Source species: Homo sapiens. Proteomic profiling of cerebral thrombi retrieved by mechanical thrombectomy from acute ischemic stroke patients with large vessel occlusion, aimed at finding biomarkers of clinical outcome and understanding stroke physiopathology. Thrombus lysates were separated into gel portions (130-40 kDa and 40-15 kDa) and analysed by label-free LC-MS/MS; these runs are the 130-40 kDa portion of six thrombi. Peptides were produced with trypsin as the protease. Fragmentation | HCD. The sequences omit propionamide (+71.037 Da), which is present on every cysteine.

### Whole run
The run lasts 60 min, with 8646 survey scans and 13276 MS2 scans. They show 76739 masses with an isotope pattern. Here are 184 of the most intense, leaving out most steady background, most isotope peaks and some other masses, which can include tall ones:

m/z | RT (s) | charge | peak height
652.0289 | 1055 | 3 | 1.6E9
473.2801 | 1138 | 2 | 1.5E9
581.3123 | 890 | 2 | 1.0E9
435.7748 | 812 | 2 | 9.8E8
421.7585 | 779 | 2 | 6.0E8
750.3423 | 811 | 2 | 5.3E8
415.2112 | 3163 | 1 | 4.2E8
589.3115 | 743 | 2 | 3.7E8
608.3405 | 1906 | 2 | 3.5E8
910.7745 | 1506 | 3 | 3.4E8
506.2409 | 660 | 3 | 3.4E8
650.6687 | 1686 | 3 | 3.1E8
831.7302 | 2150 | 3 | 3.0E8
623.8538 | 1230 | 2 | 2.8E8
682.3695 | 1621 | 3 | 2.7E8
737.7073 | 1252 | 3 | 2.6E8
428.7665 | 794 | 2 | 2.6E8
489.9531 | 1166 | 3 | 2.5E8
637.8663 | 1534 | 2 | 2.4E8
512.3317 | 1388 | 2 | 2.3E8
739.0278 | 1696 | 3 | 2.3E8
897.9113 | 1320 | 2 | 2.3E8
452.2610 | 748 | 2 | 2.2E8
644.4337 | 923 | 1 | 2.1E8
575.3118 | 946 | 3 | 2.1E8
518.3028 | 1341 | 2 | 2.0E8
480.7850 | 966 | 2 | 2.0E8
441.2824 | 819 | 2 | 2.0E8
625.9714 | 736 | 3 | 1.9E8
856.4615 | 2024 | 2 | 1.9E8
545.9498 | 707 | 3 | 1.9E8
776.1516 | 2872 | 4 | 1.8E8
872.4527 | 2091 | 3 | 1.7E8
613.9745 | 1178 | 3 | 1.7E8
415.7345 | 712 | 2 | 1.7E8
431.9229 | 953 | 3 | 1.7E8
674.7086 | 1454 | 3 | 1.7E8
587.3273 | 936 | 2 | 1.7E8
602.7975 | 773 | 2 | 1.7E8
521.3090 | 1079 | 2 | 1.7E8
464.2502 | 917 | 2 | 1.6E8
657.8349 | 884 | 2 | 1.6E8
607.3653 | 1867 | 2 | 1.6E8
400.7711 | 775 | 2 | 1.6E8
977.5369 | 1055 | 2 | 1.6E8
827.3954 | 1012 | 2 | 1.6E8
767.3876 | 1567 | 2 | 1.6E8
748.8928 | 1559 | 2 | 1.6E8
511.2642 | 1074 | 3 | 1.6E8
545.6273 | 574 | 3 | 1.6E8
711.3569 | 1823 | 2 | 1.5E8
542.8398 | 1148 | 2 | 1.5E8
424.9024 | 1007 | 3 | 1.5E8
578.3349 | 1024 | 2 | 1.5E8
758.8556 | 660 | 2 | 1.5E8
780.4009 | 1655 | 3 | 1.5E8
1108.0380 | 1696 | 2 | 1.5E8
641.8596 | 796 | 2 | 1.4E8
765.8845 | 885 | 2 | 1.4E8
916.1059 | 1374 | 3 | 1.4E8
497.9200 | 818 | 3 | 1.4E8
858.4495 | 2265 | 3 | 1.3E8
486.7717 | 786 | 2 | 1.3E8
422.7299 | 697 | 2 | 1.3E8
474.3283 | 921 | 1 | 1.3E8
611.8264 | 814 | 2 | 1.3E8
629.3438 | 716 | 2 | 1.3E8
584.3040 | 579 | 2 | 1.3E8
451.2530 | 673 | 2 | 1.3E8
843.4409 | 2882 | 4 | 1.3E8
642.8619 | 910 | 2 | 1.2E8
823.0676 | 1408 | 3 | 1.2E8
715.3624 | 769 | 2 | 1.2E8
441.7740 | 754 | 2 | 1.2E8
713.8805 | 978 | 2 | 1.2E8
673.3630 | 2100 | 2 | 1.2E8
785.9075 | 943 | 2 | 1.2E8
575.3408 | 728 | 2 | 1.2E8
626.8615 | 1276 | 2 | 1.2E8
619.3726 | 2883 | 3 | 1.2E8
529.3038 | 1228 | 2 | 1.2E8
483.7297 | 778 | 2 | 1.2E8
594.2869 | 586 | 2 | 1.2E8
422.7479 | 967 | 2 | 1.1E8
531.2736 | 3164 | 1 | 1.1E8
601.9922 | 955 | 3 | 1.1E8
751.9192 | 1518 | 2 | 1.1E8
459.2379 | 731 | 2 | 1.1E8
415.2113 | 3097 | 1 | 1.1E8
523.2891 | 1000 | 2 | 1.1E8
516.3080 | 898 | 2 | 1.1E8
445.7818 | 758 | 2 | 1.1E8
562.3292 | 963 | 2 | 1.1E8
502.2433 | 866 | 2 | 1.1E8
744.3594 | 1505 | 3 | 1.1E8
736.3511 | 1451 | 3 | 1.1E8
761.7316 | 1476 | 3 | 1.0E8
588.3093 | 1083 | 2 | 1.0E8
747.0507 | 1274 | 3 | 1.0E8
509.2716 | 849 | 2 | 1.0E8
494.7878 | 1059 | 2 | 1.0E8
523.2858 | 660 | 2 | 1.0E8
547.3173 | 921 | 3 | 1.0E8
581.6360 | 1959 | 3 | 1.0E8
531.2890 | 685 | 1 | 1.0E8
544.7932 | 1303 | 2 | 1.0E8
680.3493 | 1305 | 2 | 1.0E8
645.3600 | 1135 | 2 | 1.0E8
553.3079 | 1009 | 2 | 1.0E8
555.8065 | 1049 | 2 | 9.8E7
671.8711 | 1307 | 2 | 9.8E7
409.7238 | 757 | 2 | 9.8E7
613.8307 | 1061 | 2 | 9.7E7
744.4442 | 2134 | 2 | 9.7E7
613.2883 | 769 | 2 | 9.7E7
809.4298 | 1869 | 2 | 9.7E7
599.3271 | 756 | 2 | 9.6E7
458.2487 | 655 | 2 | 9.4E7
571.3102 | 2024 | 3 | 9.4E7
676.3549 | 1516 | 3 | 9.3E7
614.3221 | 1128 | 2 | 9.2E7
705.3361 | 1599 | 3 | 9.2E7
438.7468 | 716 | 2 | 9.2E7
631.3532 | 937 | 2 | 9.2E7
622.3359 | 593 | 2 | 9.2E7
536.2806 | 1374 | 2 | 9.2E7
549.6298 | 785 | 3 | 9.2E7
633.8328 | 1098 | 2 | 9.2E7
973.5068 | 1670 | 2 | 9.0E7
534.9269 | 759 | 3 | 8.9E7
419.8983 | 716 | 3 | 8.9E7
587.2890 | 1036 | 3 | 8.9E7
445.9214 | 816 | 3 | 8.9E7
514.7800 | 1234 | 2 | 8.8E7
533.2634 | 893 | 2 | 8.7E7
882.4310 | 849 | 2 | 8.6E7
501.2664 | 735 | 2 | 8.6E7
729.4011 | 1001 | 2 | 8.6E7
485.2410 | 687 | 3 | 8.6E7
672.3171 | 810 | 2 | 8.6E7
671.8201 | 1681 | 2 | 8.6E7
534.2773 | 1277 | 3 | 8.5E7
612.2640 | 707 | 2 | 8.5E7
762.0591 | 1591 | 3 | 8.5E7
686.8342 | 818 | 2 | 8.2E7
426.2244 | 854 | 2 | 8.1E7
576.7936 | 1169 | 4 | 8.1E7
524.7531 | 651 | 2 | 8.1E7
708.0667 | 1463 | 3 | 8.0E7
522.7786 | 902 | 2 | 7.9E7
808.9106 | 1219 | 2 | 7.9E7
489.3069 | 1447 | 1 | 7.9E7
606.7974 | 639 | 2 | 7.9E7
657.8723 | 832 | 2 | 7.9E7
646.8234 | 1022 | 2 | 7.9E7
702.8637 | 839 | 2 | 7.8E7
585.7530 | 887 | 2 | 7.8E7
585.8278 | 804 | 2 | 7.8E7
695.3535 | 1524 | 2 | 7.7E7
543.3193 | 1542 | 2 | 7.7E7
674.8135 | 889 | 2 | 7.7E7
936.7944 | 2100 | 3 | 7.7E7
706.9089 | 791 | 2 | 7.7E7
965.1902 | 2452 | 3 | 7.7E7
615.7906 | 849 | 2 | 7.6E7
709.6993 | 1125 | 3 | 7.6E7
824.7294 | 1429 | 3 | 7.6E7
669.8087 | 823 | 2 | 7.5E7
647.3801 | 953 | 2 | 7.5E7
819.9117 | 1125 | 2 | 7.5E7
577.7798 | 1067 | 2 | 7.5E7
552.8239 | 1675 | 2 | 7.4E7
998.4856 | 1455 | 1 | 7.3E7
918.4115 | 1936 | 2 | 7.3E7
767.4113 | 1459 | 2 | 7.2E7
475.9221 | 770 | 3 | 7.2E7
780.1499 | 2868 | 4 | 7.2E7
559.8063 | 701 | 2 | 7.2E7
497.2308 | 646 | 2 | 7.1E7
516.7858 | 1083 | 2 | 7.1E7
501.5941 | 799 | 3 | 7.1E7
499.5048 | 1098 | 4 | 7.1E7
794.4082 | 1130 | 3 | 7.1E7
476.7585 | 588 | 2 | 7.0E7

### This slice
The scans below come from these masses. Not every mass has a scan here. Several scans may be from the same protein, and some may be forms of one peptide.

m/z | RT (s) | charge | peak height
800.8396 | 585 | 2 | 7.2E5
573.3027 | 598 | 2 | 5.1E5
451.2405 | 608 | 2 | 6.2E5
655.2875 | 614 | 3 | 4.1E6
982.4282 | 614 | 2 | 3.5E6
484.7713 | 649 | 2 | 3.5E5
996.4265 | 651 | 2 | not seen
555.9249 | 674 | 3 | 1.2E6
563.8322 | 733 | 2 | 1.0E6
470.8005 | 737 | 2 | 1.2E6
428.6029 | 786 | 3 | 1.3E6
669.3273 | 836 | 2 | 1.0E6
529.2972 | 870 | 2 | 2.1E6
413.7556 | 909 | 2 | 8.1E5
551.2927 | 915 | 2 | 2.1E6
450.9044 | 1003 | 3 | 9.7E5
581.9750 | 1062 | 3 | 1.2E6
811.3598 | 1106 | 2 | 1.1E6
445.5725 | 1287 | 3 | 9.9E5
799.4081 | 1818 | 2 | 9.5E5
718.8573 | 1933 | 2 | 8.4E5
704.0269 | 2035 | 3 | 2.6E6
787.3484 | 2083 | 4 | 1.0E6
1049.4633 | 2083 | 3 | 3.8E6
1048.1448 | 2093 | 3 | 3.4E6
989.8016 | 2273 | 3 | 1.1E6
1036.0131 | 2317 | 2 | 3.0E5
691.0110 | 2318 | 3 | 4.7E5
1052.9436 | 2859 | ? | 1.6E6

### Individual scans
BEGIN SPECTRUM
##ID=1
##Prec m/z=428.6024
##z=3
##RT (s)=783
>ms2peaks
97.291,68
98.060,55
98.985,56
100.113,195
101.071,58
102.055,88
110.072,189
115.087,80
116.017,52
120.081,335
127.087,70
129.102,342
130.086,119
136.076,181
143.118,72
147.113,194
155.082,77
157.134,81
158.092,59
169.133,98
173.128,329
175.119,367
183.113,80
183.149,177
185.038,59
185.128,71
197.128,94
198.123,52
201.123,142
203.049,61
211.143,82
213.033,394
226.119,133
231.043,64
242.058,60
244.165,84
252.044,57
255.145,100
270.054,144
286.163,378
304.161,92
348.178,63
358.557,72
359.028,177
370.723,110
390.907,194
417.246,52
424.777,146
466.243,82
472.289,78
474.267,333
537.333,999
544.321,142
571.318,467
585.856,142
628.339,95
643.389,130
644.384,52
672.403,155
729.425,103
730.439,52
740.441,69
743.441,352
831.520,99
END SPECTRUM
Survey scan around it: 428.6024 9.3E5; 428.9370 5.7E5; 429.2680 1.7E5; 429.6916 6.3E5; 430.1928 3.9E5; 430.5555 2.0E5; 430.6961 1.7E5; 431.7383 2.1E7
First choice: LPPQPIRPLPR (90%)
Source protein: Megakaryocyte and platelet inhibitory receptor G6b (MPIG6B, O95866)
Annotation: 101.071 -> Imm-Q; 158.092 -> y1-NH3; 175.119 -> y1; 183.149 -> a2; 211.143 -> b2; 255.145 -> y2-NH3; 358.557 -> y9+++; 390.907 -> y10+++; 424.777 -> y7++; 537.333 -> y9++; 585.856 -> y10++; 831.520 -> y7-NH3

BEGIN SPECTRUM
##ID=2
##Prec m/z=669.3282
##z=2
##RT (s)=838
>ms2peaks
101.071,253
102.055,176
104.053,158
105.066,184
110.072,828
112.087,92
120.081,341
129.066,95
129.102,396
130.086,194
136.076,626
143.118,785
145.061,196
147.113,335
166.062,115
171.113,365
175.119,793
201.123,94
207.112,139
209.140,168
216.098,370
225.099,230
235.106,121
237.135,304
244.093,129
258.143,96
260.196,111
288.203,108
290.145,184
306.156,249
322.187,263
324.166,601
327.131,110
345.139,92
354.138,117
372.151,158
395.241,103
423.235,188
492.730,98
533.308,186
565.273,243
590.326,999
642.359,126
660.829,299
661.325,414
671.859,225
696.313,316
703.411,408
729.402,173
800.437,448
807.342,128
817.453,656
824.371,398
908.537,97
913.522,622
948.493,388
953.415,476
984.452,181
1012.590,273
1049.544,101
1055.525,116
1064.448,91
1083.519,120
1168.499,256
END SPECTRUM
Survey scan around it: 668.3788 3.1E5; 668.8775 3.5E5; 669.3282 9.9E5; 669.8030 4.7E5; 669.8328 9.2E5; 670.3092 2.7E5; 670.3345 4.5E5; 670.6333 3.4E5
First choice: SGSGTMNLGGSLTR (99%)
Source protein: F-actin-capping protein subunit beta (CAPZB, P47756)
Annotation: 104.053 -> Imm-M; 112.087 -> Imm-R-NH3; 145.061 -> b2; 175.119 -> y1; 372.151 -> b5-H2O; 533.308 -> y5; 590.326 -> y6; 703.411 -> y7; 817.453 -> y8; 948.493 -> y9; 1049.544 -> y10
Another precursor seems to contribute: GISQEQMNEFR, 2+, precursor 669.81. Ions: 171.113 -> b2; 258.143 -> b3; 322.187 -> y2; 565.273 -> y4; 696.313 -> y5; 824.371 -> y6; 953.415 -> y7; 1168.499 -> y9

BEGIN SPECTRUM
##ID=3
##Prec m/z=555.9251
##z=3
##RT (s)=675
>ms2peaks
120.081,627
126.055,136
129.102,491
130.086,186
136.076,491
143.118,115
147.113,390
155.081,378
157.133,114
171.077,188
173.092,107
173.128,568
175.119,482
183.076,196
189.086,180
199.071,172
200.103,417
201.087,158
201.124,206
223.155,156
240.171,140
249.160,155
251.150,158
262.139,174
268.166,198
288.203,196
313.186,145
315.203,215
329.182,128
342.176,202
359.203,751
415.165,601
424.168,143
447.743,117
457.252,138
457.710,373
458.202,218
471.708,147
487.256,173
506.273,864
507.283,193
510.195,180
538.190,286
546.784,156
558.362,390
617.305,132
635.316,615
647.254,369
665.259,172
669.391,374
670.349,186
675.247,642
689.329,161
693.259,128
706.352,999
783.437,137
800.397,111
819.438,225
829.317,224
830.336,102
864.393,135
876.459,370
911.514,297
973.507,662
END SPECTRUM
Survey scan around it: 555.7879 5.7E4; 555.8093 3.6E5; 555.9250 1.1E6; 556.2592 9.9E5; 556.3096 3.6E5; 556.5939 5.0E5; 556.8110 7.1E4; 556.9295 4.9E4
First choice: ESS(fo)SHHPGIAEFPSR (35%); ESSS(fo)HHPGIAEFPSR (35%); (fo)-ESSSHHPGIAEFPSR (10%)
The site of the modification is ambiguous.
Source protein: Fibrinogen alpha chain (FGA, P02671)
Annotation under the best match: 120.081 -> Imm-F; 155.081 -> PG internal; 173.092 -> AE-CO internal; 175.119 -> y1; 183.076 -> AE-H2O internal; 189.086 -> a2; 199.071 -> b2-H2O; 201.087 -> AE internal; 268.166 -> PGI internal; 342.176 -> y3-NH3; 359.203 -> y3; 415.165 -> b8-H2O++; 424.168 -> b8++; 471.708 -> b9-H2O++; 487.256 -> y9++; 506.273 -> y4; 538.190 -> b5-H2O; 546.784 -> y10-H2O++; 617.305 -> y5-H2O; 635.316 -> y5; 665.259 -> a6; 675.247 -> b6-H2O; 689.329 -> y6-NH3; 693.259 -> b6; 706.352 -> y6; 819.438 -> y7; 829.317 -> b8-H2O; 876.459 -> y8; 973.507 -> y9

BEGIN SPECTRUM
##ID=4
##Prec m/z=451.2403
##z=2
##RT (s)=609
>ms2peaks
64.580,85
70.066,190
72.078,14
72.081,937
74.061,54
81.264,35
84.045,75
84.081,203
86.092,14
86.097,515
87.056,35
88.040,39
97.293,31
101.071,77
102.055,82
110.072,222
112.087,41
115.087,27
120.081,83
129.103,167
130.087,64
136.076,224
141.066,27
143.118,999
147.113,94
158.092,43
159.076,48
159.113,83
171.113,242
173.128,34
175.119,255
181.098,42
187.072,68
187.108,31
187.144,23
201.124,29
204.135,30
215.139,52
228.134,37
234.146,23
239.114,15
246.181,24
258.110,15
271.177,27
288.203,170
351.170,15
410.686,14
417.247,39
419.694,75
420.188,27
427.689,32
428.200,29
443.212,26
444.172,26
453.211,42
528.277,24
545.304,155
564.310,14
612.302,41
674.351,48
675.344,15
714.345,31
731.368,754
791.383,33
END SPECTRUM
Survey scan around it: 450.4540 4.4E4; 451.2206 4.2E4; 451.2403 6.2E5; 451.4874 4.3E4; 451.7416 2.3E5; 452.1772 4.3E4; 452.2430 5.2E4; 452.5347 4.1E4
First choice: AVGEQELR (99%)
Source protein: Lactotransferrin (LTF, P02788)
Annotation: 72.081 -> Imm-V; 84.045 -> Imm-E-H2O; 86.097 -> Imm-L/I; 101.071 -> Imm-Q; 102.055 -> Imm-E; 112.087 -> Imm-R-NH3; 143.118 -> a2; 158.092 -> y1-NH3; 159.076 -> GE-CO internal; 171.113 -> b2; 175.119 -> y1; 187.072 -> GE internal; 228.134 -> b3; 258.110 -> EQ internal; 271.177 -> y2-NH3; 288.203 -> y2; 417.247 -> y3; 444.172 -> GEQE internal; 528.277 -> y4-NH3; 545.304 -> y4; 674.351 -> y5; 714.345 -> y6-NH3; 731.368 -> y6

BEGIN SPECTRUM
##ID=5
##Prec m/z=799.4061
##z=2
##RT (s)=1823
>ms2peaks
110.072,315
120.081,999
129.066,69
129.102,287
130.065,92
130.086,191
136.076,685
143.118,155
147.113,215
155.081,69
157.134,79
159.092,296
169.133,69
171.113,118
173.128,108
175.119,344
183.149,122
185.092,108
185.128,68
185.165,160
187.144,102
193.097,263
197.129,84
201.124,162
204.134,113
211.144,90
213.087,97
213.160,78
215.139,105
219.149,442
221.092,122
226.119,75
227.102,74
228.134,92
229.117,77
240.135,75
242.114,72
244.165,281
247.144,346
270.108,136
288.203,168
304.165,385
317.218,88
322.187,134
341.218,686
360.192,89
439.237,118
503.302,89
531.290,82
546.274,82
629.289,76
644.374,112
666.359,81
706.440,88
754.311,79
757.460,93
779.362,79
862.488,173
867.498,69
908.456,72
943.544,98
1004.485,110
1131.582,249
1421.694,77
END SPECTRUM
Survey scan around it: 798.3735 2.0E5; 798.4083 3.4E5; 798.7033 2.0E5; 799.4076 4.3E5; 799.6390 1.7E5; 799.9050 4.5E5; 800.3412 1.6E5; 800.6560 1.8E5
First choice: FVGYPGDPVYWLGK (99%)
Source protein: Anoctamin-6 (ANO6, Q4KMQ2)
Annotation: 120.081 -> Imm-F; 129.102 -> y1-H2O; 130.086 -> y1-NH3; 136.076 -> Imm-Y; 143.118 -> LG-CO internal; 147.113 -> y1; 155.081 -> PG internal; 159.092 -> Imm-W; 169.133 -> PV-CO internal; 171.113 -> LG internal; 185.092 -> DP-CO internal; 193.097 -> GY-CO internal; 197.129 -> PV internal; 204.134 -> y2; 213.087 -> DP internal; 219.149 -> a2; 221.092 -> GY internal; 247.144 -> b2; 270.108 -> PGD internal; 304.165 -> b3; 317.218 -> y3; 360.192 -> PVY internal; 503.302 -> y4; 546.274 -> b5-H2O; 629.289 -> PGDPVY internal; 666.359 -> y5; 862.488 -> y7; 1131.582 -> y10

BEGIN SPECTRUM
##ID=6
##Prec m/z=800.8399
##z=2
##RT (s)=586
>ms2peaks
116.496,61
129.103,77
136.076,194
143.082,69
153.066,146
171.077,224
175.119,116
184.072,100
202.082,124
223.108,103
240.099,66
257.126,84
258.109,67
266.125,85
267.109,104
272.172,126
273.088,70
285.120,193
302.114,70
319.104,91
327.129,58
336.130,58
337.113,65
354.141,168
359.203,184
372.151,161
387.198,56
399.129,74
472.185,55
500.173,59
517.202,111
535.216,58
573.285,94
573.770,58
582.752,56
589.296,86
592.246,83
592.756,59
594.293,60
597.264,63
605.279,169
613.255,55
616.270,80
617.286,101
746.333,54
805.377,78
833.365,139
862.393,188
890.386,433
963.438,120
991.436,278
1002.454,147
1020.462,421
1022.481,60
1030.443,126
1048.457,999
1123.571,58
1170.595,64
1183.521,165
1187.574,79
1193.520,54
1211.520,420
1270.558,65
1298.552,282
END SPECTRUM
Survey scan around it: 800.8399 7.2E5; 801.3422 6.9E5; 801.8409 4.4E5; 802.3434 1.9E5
First choice: GGSTSYGTGSETES(fo)PR (45%); GGSTSYGTGSET(fo)ESPR (35%); GGSTSYGTGS(fo)ETESPR (10%)
The site of the modification is ambiguous.
Source protein: Fibrinogen alpha chain (FGA, P02671)
Annotation under the best match: 136.076 -> Imm-Y; 175.119 -> y1; 184.072 -> b3-H2O; 202.082 -> b3; 272.172 -> y2; 285.120 -> b4-H2O; 372.151 -> b5-H2O; 387.198 -> y3; 535.216 -> b6-H2O; 597.264 -> y11-H2O++; 617.286 -> y5; 746.333 -> y6; 833.365 -> y7; 890.386 -> y8; 991.436 -> y9; 1030.443 -> y10-H2O; 1048.457 -> y10; 1193.520 -> y11-H2O; 1211.520 -> y11; 1298.552 -> y12

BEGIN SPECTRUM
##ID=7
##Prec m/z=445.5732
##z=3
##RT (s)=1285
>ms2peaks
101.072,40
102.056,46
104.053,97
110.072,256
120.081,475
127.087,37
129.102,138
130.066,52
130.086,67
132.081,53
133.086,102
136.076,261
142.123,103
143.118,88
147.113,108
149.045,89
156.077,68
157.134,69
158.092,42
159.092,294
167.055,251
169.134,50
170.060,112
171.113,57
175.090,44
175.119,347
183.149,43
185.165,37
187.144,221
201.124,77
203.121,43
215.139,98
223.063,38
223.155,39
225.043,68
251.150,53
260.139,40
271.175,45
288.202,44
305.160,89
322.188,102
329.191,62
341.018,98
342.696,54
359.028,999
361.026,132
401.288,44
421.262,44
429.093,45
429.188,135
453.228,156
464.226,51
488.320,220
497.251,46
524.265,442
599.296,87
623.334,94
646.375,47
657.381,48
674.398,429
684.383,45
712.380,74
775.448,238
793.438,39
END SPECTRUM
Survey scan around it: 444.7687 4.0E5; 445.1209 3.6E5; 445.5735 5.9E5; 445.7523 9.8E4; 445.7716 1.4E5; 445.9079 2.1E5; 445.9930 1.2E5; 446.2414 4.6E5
First choice: YQHIGLVAMFR (99%)
Source protein: Integrin alpha-M (ITGAM, P11215)
Annotation: 101.072 -> Imm-Q; 104.053 -> Imm-M; 110.072 -> Imm-H; 120.081 -> Imm-F; 136.076 -> Imm-Y; 158.092 -> y1-NH3; 175.119 -> y1; 305.160 -> y2-NH3; 322.188 -> y2; 429.188 -> b3; 453.228 -> y3; 524.265 -> y4; 599.296 -> b5; 623.334 -> y5; 684.383 -> a6; 712.380 -> b6; 793.438 -> y7

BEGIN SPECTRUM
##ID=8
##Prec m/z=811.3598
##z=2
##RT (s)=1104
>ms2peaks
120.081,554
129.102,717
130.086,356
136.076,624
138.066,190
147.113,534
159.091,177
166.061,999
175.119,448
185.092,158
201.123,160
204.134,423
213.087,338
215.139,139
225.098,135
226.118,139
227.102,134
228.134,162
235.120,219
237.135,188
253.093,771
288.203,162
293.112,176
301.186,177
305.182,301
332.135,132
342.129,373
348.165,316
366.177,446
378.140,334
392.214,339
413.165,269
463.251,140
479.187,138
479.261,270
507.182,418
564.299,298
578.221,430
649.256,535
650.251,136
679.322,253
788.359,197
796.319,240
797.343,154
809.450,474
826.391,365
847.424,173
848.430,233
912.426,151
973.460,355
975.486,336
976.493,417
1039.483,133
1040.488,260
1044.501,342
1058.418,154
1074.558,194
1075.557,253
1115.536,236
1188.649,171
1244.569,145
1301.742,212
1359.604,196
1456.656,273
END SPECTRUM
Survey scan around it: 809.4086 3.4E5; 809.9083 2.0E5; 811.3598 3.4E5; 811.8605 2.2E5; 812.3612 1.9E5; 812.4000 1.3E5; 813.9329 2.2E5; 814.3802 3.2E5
First choice: (fo)-HPDEAAFFDTASTGK (90%)
Source protein: Fibrinogen alpha chain (FGA, P02671)
Annotation: 120.081 -> Imm-F; 129.102 -> y1-H2O; 130.086 -> y1-NH3; 138.066 -> a1; 147.113 -> y1; 166.061 -> b1; 185.092 -> PD-CO internal; 204.134 -> y2; 213.087 -> PD internal; 235.120 -> a2; 305.182 -> y3; 342.129 -> PDE internal; 378.140 -> b3; 392.214 -> y4; 413.165 -> PDEA internal; 463.251 -> y5; 479.187 -> a4; 507.182 -> b4; 564.299 -> y6; 578.221 -> b5; 649.256 -> b6; 679.322 -> y7; 796.319 -> b7; 826.391 -> y8; 973.460 -> y9; 1044.501 -> y10; 1058.418 -> b9; 1115.536 -> y11; 1244.569 -> y12; 1359.604 -> y13; 1456.656 -> y14

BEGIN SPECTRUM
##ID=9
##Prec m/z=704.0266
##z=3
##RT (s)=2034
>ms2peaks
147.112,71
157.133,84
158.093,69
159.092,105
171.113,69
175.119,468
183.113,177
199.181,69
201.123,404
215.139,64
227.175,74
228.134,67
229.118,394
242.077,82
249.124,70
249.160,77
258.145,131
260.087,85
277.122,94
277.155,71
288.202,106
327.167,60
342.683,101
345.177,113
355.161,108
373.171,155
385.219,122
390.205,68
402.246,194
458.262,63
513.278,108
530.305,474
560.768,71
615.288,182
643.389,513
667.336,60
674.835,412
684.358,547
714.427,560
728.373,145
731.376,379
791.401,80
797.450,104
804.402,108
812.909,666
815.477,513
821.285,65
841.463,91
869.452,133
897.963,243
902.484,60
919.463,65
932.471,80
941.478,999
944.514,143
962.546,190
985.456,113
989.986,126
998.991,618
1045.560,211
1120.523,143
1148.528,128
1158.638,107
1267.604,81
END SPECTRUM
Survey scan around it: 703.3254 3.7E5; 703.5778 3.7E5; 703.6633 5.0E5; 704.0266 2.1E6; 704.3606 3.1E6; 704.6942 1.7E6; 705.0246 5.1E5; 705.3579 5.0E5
First choice: not identified

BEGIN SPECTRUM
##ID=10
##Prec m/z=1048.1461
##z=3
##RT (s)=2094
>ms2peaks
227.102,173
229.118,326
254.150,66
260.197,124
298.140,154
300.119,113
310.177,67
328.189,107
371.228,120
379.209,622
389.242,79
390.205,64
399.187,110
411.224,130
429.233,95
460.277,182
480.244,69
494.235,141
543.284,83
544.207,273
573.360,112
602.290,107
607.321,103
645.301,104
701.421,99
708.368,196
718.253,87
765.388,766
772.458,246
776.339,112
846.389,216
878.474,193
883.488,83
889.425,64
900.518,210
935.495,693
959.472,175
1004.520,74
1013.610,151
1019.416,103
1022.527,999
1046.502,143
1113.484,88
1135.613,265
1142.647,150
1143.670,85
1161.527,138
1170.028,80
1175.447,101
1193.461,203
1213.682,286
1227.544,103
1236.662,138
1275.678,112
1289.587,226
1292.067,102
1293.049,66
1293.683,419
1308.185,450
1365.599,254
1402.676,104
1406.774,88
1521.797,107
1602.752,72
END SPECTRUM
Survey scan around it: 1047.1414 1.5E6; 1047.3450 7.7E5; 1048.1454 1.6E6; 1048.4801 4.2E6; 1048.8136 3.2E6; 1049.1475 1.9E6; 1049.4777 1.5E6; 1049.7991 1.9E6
First choice: EVVTSEDGSDCPEAMDLGTLSGIGTLDGFR (99%)
Source protein: Fibrinogen alpha chain (FGA, P02671)
Annotation: 227.102 -> PE internal; 229.118 -> b2; 298.140 -> PEA internal; 310.177 -> b3-H2O; 328.189 -> b3; 371.228 -> LSGI internal; 379.209 -> y3; 411.224 -> b4-H2O; 429.233 -> b4; 494.235 -> y4; 544.207 -> PEAMD internal; 607.321 -> y5; 708.368 -> y6; 765.388 -> y7; 878.474 -> y8; 935.495 -> y9; 1004.520 -> y10-H2O; 1019.416 -> b10; 1022.527 -> y10; 1135.613 -> y11; 1175.447 -> b11-H2O; 1193.461 -> b11; 1236.662 -> y12; 1275.678 -> y13-H2O; 1293.683 -> y13; 1406.774 -> y14; 1521.797 -> y15

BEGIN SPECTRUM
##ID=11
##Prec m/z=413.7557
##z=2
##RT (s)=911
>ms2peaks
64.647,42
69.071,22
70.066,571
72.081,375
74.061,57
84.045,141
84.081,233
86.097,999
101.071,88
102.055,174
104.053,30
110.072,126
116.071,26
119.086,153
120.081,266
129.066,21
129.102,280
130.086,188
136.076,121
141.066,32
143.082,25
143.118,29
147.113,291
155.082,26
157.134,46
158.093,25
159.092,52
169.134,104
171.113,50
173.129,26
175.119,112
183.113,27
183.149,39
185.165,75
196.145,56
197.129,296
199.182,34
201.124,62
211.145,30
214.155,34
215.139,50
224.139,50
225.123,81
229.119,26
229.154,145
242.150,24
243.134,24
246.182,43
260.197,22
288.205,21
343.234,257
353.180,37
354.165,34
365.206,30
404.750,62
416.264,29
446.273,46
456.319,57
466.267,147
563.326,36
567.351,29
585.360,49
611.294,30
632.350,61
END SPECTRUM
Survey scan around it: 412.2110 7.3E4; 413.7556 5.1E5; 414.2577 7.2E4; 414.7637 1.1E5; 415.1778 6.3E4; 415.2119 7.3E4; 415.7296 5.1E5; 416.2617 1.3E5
First choice: QLELPVK (99%)
Source protein: Integrin alpha-M (ITGAM, P11215) (or a close relative)
Annotation: 70.066 -> Imm-P; 72.081 -> Imm-V; 84.045 -> Imm-E-H2O; 84.081 -> Imm-K-NH3; 86.097 -> Imm-L/I; 101.071 -> a1; 102.055 -> Imm-E; 129.102 -> y1-H2O; 130.086 -> y1-NH3; 147.113 -> y1; 169.134 -> PV-CO internal; 183.149 -> LP-CO internal; 197.129 -> PV internal; 211.145 -> LP internal; 214.155 -> a2; 215.139 -> LE-CO internal; 224.139 -> b2-H2O; 225.123 -> b2-NH3; 229.154 -> y2-NH3; 242.150 -> b2; 243.134 -> LE internal; 246.182 -> y2; 343.234 -> y3; 353.180 -> b3-H2O; 354.165 -> b3-NH3; 404.750 -> precursor-H2O++; 456.319 -> y4; 466.267 -> b4-H2O; 567.351 -> y5-H2O; 585.360 -> y5

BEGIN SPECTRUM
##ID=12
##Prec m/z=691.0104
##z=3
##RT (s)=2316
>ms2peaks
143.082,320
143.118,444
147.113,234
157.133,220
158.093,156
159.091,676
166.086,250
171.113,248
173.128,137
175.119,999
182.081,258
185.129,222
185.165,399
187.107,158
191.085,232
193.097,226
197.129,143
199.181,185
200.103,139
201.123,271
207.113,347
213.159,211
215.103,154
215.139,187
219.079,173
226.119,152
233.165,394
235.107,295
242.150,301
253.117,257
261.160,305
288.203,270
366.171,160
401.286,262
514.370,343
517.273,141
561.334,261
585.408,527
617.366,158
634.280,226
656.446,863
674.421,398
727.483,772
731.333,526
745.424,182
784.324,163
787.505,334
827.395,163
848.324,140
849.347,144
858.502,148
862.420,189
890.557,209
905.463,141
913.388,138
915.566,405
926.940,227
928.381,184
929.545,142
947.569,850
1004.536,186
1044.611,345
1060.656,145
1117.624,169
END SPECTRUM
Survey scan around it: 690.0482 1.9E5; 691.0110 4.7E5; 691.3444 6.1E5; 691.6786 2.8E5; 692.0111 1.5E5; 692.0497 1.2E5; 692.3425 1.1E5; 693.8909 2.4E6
First choice: VDSDMNDAYLGYAAAIILR (99%)
Source protein: Integrin alpha-M (ITGAM, P11215)
Annotation: 158.093 -> y1-NH3; 175.119 -> y1; 187.107 -> a2; 215.103 -> b2; 288.203 -> y2; 401.286 -> y3; 514.370 -> y4; 585.408 -> y5; 656.446 -> y6; 727.483 -> y7; 947.569 -> y9; 1060.656 -> y10

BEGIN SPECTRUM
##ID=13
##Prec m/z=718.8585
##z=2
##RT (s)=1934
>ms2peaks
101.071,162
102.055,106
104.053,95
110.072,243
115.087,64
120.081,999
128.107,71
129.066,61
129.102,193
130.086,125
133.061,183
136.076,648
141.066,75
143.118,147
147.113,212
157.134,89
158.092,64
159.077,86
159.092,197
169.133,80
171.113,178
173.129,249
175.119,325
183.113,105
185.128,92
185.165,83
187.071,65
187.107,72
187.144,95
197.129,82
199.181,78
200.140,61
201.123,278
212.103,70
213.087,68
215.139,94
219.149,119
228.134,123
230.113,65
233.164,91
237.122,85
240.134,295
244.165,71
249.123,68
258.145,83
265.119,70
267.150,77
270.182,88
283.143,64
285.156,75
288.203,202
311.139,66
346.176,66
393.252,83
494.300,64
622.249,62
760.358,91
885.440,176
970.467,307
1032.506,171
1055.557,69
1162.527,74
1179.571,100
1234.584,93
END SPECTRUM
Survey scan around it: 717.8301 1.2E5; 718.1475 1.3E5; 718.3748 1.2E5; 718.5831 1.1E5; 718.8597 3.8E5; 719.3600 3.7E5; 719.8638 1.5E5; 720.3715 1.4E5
First choice: GTVFFDEFTFVK (99%)
Source protein: Pantetheinase (VNN1, O95497)
Annotation: 102.055 -> Imm-E; 120.081 -> Imm-F; 129.102 -> y1-H2O; 130.086 -> y1-NH3; 141.066 -> b2-H2O; 147.113 -> y1; 159.077 -> b2; 240.134 -> b3-H2O; 258.145 -> b3; 393.252 -> y3; 494.300 -> y4; 885.440 -> y7; 1032.506 -> y8; 1179.571 -> y9

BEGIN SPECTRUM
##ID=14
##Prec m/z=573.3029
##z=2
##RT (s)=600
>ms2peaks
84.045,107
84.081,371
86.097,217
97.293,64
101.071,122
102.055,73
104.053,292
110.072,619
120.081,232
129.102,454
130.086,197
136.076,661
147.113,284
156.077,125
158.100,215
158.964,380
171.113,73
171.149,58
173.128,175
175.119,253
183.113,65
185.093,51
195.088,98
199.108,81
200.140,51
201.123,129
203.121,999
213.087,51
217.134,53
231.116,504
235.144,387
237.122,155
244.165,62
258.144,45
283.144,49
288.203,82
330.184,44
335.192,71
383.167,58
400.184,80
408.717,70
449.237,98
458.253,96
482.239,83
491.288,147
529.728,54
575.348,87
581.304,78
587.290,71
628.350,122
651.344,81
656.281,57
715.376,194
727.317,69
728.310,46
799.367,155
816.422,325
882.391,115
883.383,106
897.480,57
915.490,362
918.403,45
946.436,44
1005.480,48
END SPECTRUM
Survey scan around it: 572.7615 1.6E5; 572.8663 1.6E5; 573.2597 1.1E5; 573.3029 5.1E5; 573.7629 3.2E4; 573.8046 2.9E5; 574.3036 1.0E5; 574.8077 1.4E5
First choice: MVVTSHGVSTK (99%)
Source protein: Integrin alpha-M (ITGAM, P11215)
Annotation: 84.081 -> Imm-K-NH3; 104.053 -> Imm-M; 110.072 -> Imm-H; 129.102 -> y1-H2O; 130.086 -> y1-NH3; 147.113 -> y1; 173.128 -> VT-CO internal; 183.113 -> VT-H2O internal; 195.088 -> HG internal; 201.123 -> VT internal; 203.121 -> a2; 231.116 -> b2; 330.184 -> b3; 335.192 -> y3; 383.167 -> TSHG internal; 408.717 -> y8++; 449.237 -> y9-H2O++; 458.253 -> y9++; 491.288 -> y5; 628.350 -> y6; 715.376 -> y7; 816.422 -> y8; 897.480 -> y9-H2O; 915.490 -> y9

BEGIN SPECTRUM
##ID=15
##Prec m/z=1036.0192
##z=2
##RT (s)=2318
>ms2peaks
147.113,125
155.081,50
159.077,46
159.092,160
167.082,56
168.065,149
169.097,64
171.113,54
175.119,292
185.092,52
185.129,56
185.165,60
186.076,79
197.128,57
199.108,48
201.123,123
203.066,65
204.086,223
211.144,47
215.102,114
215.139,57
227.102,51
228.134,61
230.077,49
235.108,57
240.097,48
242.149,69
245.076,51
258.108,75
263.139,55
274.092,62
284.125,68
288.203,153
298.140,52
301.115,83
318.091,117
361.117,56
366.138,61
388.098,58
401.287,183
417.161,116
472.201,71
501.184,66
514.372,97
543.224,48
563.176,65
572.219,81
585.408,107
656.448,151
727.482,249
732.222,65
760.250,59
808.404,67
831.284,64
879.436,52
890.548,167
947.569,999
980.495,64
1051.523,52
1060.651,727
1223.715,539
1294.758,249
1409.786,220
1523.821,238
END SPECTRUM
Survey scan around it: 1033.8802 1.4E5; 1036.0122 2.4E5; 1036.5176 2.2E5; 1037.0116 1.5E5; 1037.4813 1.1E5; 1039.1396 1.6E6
Same neutral mass as scan 12, in a different charge state and at about the same time. The peaks in common include scan 12's y2, y3, y4, y5, y6, y7, y9 and y10.
First choice: VDSDMNDAYLGYAAAIILR (90%)
Source protein: Integrin alpha-M (ITGAM, P11215)
Annotation: 171.113 -> LG internal; 175.119 -> y1; 185.129 -> AI internal; 203.066 -> DS internal; 215.102 -> b2; 230.077 -> ND internal; 235.108 -> AY internal; 284.125 -> b3-H2O; 288.203 -> y2; 301.115 -> NDA internal; 318.091 -> DSD internal; 361.117 -> DMN internal; 401.287 -> y3; 417.161 -> b4; 514.372 -> y4; 585.408 -> y5; 656.448 -> y6; 727.482 -> y7; 760.250 -> b7-NH3; 831.284 -> b8-NH3; 890.548 -> y8; 947.569 -> y9; 1060.651 -> y10; 1223.715 -> y11; 1294.758 -> y12; 1409.786 -> y13; 1523.821 -> y14

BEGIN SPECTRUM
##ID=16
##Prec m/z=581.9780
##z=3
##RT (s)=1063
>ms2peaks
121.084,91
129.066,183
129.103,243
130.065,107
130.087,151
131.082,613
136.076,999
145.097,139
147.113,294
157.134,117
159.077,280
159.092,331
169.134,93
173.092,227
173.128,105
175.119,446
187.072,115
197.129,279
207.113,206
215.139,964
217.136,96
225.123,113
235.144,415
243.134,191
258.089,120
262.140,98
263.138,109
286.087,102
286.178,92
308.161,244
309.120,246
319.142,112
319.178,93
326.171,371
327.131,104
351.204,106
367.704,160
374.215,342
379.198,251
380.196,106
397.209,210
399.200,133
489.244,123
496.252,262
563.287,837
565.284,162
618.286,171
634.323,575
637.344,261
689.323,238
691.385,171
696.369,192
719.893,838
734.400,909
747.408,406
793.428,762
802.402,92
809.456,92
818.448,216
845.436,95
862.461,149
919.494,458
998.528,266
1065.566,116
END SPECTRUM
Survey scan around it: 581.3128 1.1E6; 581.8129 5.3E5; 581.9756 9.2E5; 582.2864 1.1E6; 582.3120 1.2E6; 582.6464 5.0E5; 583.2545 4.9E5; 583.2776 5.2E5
First choice: SAFGNLRPVLAEDAQR (99%)
Source protein: Integrin alpha-M (ITGAM, P11215)
Annotation: 131.082 -> a2; 159.077 -> b2; 175.119 -> y1; 319.142 -> FGN internal; 374.215 -> y3; 489.244 -> y4; 618.286 -> y5; 689.323 -> y6; 691.385 -> y12++; 719.893 -> y13++; 793.428 -> y14++; 802.402 -> y7; 998.528 -> y9

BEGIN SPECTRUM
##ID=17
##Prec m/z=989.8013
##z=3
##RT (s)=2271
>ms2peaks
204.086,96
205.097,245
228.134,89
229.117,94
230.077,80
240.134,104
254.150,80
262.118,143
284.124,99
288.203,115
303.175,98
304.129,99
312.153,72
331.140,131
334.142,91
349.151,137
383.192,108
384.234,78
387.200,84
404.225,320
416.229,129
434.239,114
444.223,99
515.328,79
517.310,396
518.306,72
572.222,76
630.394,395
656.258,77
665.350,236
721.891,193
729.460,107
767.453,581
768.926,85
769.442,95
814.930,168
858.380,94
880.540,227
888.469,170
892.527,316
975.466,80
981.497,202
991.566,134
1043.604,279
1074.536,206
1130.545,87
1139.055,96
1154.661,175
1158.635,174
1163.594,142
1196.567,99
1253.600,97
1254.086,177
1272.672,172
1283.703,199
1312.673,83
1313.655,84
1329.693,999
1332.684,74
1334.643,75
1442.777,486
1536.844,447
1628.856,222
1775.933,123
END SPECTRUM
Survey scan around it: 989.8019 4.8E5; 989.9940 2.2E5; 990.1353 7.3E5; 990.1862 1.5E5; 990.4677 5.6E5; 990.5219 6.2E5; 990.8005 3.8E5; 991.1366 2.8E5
First choice: GFGSLNDEGEGEFWLGNDYLHLLTQR (99%)
Source protein: Fibrinogen alpha chain (FGA, P02671)
Annotation: 205.097 -> b2; 228.134 -> LN internal; 230.077 -> ND internal; 262.118 -> b3; 303.175 -> y2; 331.140 -> b4-H2O; 334.142 -> GEF internal; 349.151 -> b4; 384.234 -> y6++; 387.200 -> y3-NH3; 404.225 -> y3; 444.223 -> b5-H2O; 517.310 -> y4; 630.394 -> y5; 665.350 -> y11++; 721.891 -> y12++; 767.453 -> y6; 814.930 -> y13++; 880.540 -> y7; 888.469 -> y14++; 981.497 -> y16++; 1043.604 -> y8; 1074.536 -> y18++; 1130.545 -> y19-NH3++; 1139.055 -> y19++; 1158.635 -> y9; 1196.567 -> y20++; 1272.672 -> y10; 1312.673 -> y11-NH3; 1329.693 -> y11; 1442.777 -> y12; 1628.856 -> y13; 1775.933 -> y14

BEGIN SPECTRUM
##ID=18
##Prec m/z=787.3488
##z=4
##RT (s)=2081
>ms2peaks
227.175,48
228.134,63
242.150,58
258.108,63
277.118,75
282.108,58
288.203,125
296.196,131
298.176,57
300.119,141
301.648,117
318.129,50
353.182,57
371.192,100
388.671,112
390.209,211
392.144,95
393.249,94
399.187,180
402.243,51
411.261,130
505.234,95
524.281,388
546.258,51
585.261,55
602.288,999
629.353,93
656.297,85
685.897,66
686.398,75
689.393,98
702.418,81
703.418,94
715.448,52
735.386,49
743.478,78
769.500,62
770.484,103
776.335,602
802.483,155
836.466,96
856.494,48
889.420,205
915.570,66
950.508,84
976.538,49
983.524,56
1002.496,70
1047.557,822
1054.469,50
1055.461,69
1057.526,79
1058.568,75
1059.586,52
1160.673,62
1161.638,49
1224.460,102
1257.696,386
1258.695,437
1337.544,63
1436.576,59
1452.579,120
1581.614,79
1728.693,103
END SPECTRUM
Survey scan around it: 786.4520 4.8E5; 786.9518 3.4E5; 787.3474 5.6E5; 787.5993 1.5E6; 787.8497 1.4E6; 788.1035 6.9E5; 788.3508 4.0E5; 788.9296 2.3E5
First choice: ESTVFEDLSDEAERDEYELLCPDNTR (90%)
Source protein: Lactotransferrin (LTF, P02788)
Annotation: 300.119 -> b3-H2O; 301.648 -> y5++; 318.129 -> b3; 388.671 -> y6++; 390.209 -> y3; 392.144 -> FED internal; 399.187 -> b4-H2O; 505.234 -> y4; 546.258 -> b5-H2O; 585.261 -> y5-NH3; 602.288 -> y5; 776.335 -> y6; 889.420 -> y7; 1002.496 -> y8
Another precursor seems to contribute: ISLPLPNFSSLNLR, 2+, precursor 785.95. Ions: 288.203 -> y2; 402.243 -> y3; 411.261 -> b4; 689.393 -> y6; 836.466 -> y7; 950.508 -> y8; 1047.557 -> y9; 1257.696 -> y11

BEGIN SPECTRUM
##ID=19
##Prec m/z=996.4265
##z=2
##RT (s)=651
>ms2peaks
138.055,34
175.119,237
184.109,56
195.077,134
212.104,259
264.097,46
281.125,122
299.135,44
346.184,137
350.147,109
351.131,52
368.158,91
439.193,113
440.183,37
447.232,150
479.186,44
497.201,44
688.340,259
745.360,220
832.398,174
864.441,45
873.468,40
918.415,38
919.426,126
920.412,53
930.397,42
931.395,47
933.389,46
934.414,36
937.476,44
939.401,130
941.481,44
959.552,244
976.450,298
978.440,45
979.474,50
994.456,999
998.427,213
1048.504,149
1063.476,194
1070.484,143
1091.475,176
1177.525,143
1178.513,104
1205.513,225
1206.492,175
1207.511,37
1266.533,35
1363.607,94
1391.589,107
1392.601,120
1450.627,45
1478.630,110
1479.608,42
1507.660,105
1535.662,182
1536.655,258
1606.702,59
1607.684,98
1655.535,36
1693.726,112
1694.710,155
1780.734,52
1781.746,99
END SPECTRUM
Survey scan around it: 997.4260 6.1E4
First choice: NPSSAGS(fo)WNSGSSGPGSTGNR (55%); NPSSAGSWNS(fo)GSSGPGSTGNR (35%)
The site of the modification is ambiguous.
Source protein: Fibrinogen alpha chain (FGA, P02671)
Annotation under the best match: 175.119 -> y1; 184.109 -> a2; 195.077 -> b2-NH3; 212.104 -> b2; 281.125 -> b3-H2O; 299.135 -> b3; 346.184 -> y3; 368.158 -> b4-H2O; 439.193 -> b5-H2O; 440.183 -> b5-NH3; 447.232 -> y4; 497.201 -> b6-NH3; 688.340 -> y7; 745.360 -> y8; 832.398 -> y9; 919.426 -> y10; 930.397 -> y20-H2O++; 939.401 -> y20++; 976.450 -> y11; 1063.476 -> y12; 1177.525 -> y13; 1363.607 -> y14; 1478.630 -> y15; 1535.662 -> y16; 1536.655 -> y16 13C; 1606.702 -> y17; 1693.726 -> y18; 1780.734 -> y19; 1781.746 -> y19 13C

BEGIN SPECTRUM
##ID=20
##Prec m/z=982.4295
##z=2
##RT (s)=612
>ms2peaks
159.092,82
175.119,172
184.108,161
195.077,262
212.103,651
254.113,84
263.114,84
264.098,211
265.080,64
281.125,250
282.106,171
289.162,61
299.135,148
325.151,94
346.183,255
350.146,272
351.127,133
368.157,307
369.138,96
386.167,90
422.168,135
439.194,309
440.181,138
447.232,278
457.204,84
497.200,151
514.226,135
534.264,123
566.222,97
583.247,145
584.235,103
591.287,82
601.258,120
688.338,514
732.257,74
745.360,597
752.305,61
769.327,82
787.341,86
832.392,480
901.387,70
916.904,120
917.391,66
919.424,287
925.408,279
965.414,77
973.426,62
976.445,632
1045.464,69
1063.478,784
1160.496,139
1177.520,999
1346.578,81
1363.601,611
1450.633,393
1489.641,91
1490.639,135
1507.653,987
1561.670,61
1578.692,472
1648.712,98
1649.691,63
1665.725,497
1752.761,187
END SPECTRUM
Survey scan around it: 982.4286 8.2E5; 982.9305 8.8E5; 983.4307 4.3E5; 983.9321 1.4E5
First choice: NPSSAGSWNSGSSGPGSTGNR (99%)
Source protein: Fibrinogen alpha chain (FGA, P02671)
Annotation: 159.092 -> Imm-W; 175.119 -> y1; 184.108 -> a2; 195.077 -> b2-NH3; 212.103 -> b2; 281.125 -> b3-H2O; 282.106 -> b3-NH3; 289.162 -> y2; 299.135 -> b3; 346.183 -> y3; 368.157 -> b4-H2O; 369.138 -> b4-NH3; 386.167 -> b4; 439.194 -> b5-H2O; 440.181 -> b5-NH3; 447.232 -> y4; 457.204 -> b5; 497.200 -> b6-NH3; 514.226 -> b6; 534.264 -> y5; 583.247 -> b7-H2O; 584.235 -> b7-NH3; 591.287 -> y6; 601.258 -> b7; 688.338 -> y7; 745.360 -> y8; 769.327 -> b8-H2O; 787.341 -> b8; 832.392 -> y9; 901.387 -> b9; 916.904 -> y20-NH3++; 919.424 -> y10; 925.408 -> y20++; 973.426 -> precursor-H2O++; 976.445 -> y11; 1045.464 -> y12-H2O; 1063.478 -> y12; 1160.496 -> y13-NH3; 1177.520 -> y13; 1346.578 -> y14-NH3; 1363.601 -> y14; 1450.633 -> y15; 1489.641 -> y16-H2O; 1490.639 -> y16-NH3; 1507.653 -> y16; 1561.670 -> y17-NH3; 1578.692 -> y17; 1665.725 -> y18; 1752.761 -> y19

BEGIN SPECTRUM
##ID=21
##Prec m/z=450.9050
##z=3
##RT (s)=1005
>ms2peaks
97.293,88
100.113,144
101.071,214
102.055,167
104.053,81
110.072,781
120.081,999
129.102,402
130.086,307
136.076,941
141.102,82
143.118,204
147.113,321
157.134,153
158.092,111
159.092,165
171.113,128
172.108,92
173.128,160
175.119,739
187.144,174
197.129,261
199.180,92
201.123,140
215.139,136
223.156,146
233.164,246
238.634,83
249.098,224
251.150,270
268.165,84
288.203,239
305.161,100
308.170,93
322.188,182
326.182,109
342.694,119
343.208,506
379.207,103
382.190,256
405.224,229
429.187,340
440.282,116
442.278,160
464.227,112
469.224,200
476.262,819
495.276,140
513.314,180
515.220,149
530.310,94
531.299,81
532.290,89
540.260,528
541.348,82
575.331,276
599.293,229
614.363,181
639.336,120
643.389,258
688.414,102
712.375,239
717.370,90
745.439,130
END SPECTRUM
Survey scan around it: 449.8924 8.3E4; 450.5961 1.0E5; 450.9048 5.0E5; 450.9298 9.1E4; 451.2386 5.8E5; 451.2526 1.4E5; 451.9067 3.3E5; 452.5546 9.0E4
Relative to scan 7, this peptide measures about 16.00 Da heavier. Recurring here: that scan's b3, b5, b6, y1 and y2. Shifted by that mass: that scan's y3 to 469.224, y4 to 540.260, y5 to 639.336.
First choice: YQHIGLVAM(ox)FR (99%)
Source protein: Integrin alpha-M (ITGAM, P11215)
Annotation: 101.071 -> Imm-Q; 104.053 -> Imm-M; 110.072 -> Imm-H; 120.081 -> Imm-F; 136.076 -> Imm-Y; 158.092 -> y1-NH3; 175.119 -> y1; 305.161 -> y2-NH3; 308.170 -> HIG internal; 322.188 -> y2; 379.207 -> QHI internal; 405.224 -> y7++; 429.187 -> b3; 469.224 -> y3; 476.262 -> y4-CH4SO; 540.260 -> y4; 575.331 -> y5-CH4SO; 599.293 -> b5; 639.336 -> y5; 688.414 -> y6-CH4SO; 712.375 -> b6; 745.439 -> y7-CH4SO

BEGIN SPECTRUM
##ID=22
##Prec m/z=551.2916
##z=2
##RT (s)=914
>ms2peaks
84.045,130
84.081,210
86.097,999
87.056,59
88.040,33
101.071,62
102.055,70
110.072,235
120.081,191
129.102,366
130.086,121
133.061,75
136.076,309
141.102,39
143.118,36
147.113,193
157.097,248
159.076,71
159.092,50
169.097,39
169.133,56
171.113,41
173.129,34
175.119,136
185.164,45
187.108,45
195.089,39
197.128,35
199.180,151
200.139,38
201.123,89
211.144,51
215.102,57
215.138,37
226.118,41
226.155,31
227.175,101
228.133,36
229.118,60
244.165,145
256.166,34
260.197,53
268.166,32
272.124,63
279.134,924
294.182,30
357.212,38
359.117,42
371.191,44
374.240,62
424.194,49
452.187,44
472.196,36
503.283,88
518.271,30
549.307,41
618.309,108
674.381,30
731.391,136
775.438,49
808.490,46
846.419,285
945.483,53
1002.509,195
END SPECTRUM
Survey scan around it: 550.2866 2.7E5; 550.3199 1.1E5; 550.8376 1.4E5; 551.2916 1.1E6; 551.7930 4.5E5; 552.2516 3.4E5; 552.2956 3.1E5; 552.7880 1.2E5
First choice: VGVDLDENLK (99%)
Source protein: Sodium/hydrogen exchanger 9 (SLC9A9, Q8IVB4)
Annotation: 84.045 -> Imm-E-H2O; 84.081 -> Imm-K-NH3; 86.097 -> Imm-L/I; 87.056 -> Imm-N; 88.040 -> Imm-D; 102.055 -> Imm-E; 129.102 -> a2; 130.086 -> y1-NH3; 147.113 -> y1; 157.097 -> b2; 187.108 -> VD-CO internal; 200.139 -> NL-CO internal; 201.123 -> DL-CO internal; 215.102 -> VD internal; 228.133 -> NL internal; 229.118 -> DL internal; 256.166 -> b3; 260.197 -> y2; 272.124 -> GVD internal; 357.212 -> y3-NH3; 359.117 -> DEN internal; 371.191 -> b4; 374.240 -> y3; 503.283 -> y4; 618.309 -> y5; 731.391 -> y6; 846.419 -> y7; 945.483 -> y8; 1002.509 -> y9

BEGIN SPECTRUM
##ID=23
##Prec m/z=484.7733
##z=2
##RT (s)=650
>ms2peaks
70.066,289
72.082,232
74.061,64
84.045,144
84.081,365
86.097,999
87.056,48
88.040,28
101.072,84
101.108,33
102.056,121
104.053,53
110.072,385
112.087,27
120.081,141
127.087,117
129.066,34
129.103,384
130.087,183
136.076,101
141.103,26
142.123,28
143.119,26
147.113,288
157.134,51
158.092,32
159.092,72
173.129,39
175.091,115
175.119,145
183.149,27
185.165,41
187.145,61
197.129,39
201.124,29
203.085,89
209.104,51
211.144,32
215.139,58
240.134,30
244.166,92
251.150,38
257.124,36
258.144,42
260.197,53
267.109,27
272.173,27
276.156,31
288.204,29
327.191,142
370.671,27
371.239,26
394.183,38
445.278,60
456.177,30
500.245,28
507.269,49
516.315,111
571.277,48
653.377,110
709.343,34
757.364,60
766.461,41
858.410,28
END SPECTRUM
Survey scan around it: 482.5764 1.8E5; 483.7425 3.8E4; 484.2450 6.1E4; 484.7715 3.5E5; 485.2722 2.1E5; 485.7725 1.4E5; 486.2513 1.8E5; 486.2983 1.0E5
First choice: AMIHAGQLK (99%)
Source protein: Sodium/hydrogen exchanger 9 (SLC9A9, Q8IVB4)
Annotation: 84.045 -> Imm-Q-NH3; 84.081 -> Imm-K-NH3; 86.097 -> Imm-L/I; 101.072 -> Imm-Q; 101.108 -> Imm-K; 104.053 -> Imm-M; 110.072 -> Imm-H; 129.066 -> AG internal; 129.103 -> y1-H2O; 130.087 -> y1-NH3; 147.113 -> y1; 175.091 -> a2; 203.085 -> b2; 209.104 -> HA internal; 251.150 -> IH internal; 257.124 -> AGQ internal; 260.197 -> y2; 327.191 -> y6++; 394.183 -> HAGQ internal; 445.278 -> y4; 516.315 -> y5; 653.377 -> y6; 709.343 -> b7; 766.461 -> y7

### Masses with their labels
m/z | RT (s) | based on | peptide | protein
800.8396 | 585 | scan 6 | GGSTSYGTGSETES(fo)PR (site uncertain) | FGA
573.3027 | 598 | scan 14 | MVVTSHGVSTK | ITGAM
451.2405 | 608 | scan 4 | AVGEQELR | LTF
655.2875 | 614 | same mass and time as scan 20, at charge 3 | NPSSAGSWNSGSSGPGSTGNR | FGA
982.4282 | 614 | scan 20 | NPSSAGSWNSGSSGPGSTGNR | FGA
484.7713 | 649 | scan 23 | AMIHAGQLK | SLC9A9
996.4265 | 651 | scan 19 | NPSSAGS(fo)WNSGSSGPGSTGNR (site uncertain) | FGA
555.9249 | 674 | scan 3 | ESS(fo)SHHPGIAEFPSR (site uncertain) | FGA
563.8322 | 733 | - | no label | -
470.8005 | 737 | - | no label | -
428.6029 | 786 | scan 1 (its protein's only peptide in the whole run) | LPPQPIRPLPR | MPIG6B (rests on one peptide)
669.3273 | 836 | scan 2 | SGSGTMNLGGSLTR | CAPZB
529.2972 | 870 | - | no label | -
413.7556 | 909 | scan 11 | QLELPVK | ITGAM (or a close relative)
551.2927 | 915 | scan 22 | VGVDLDENLK | SLC9A9
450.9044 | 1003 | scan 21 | YQHIGLVAM(ox)FR | ITGAM
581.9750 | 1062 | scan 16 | SAFGNLRPVLAEDAQR | ITGAM
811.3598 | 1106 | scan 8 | (fo)-HPDEAAFFDTASTGK | FGA
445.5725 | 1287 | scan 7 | YQHIGLVAMFR | ITGAM
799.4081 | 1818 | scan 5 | FVGYPGDPVYWLGK | ANO6
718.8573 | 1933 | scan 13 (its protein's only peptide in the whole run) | GTVFFDEFTFVK | VNN1 (rests on one peptide)
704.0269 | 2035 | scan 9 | no label | -
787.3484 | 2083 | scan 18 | ESTVFEDLSDEAERDEYELLCPDNTR | LTF
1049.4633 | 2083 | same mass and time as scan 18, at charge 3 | ESTVFEDLSDEAERDEYELLCPDNTR | LTF
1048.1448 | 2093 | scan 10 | EVVTSEDGSDCPEAMDLGTLSGIGTLDGFR | FGA
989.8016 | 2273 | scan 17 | GFGSLNDEGEGEFWLGNDYLHLLTQR | FGA
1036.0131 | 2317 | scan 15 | VDSDMNDAYLGYAAAIILR | ITGAM
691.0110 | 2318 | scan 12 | VDSDMNDAYLGYAAAIILR | ITGAM
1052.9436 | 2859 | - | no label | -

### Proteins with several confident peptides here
- Scans 3, 6, 8, 10, 17, 19 and 20: 6 peptides of Fibrinogen alpha chain (FGA, P02671). These scans cover residues 272-308, 481-510, 513-527, 559-573 and 695-720 of its 866 residues.
- Scans 4 and 18: 2 peptides of Lactotransferrin (LTF, P02788). These scans cover residues 230-255 and 368-375 of its 710 residues.
- Scans 7, 11, 12, 14, 15, 16 and 21: 5 peptides of Integrin alpha-M (ITGAM, P11215). These scans cover residues 395-413, 426-436, 743-758, 916-922 and 927-937 of its 1152 residues. 1 of the peptides could also come from a close relative.
- Scans 22 and 23: 2 peptides of Sodium/hydrogen exchanger 9 (SLC9A9, Q8IVB4). These scans cover residues 187-195 and 491-500 of its 645 residues.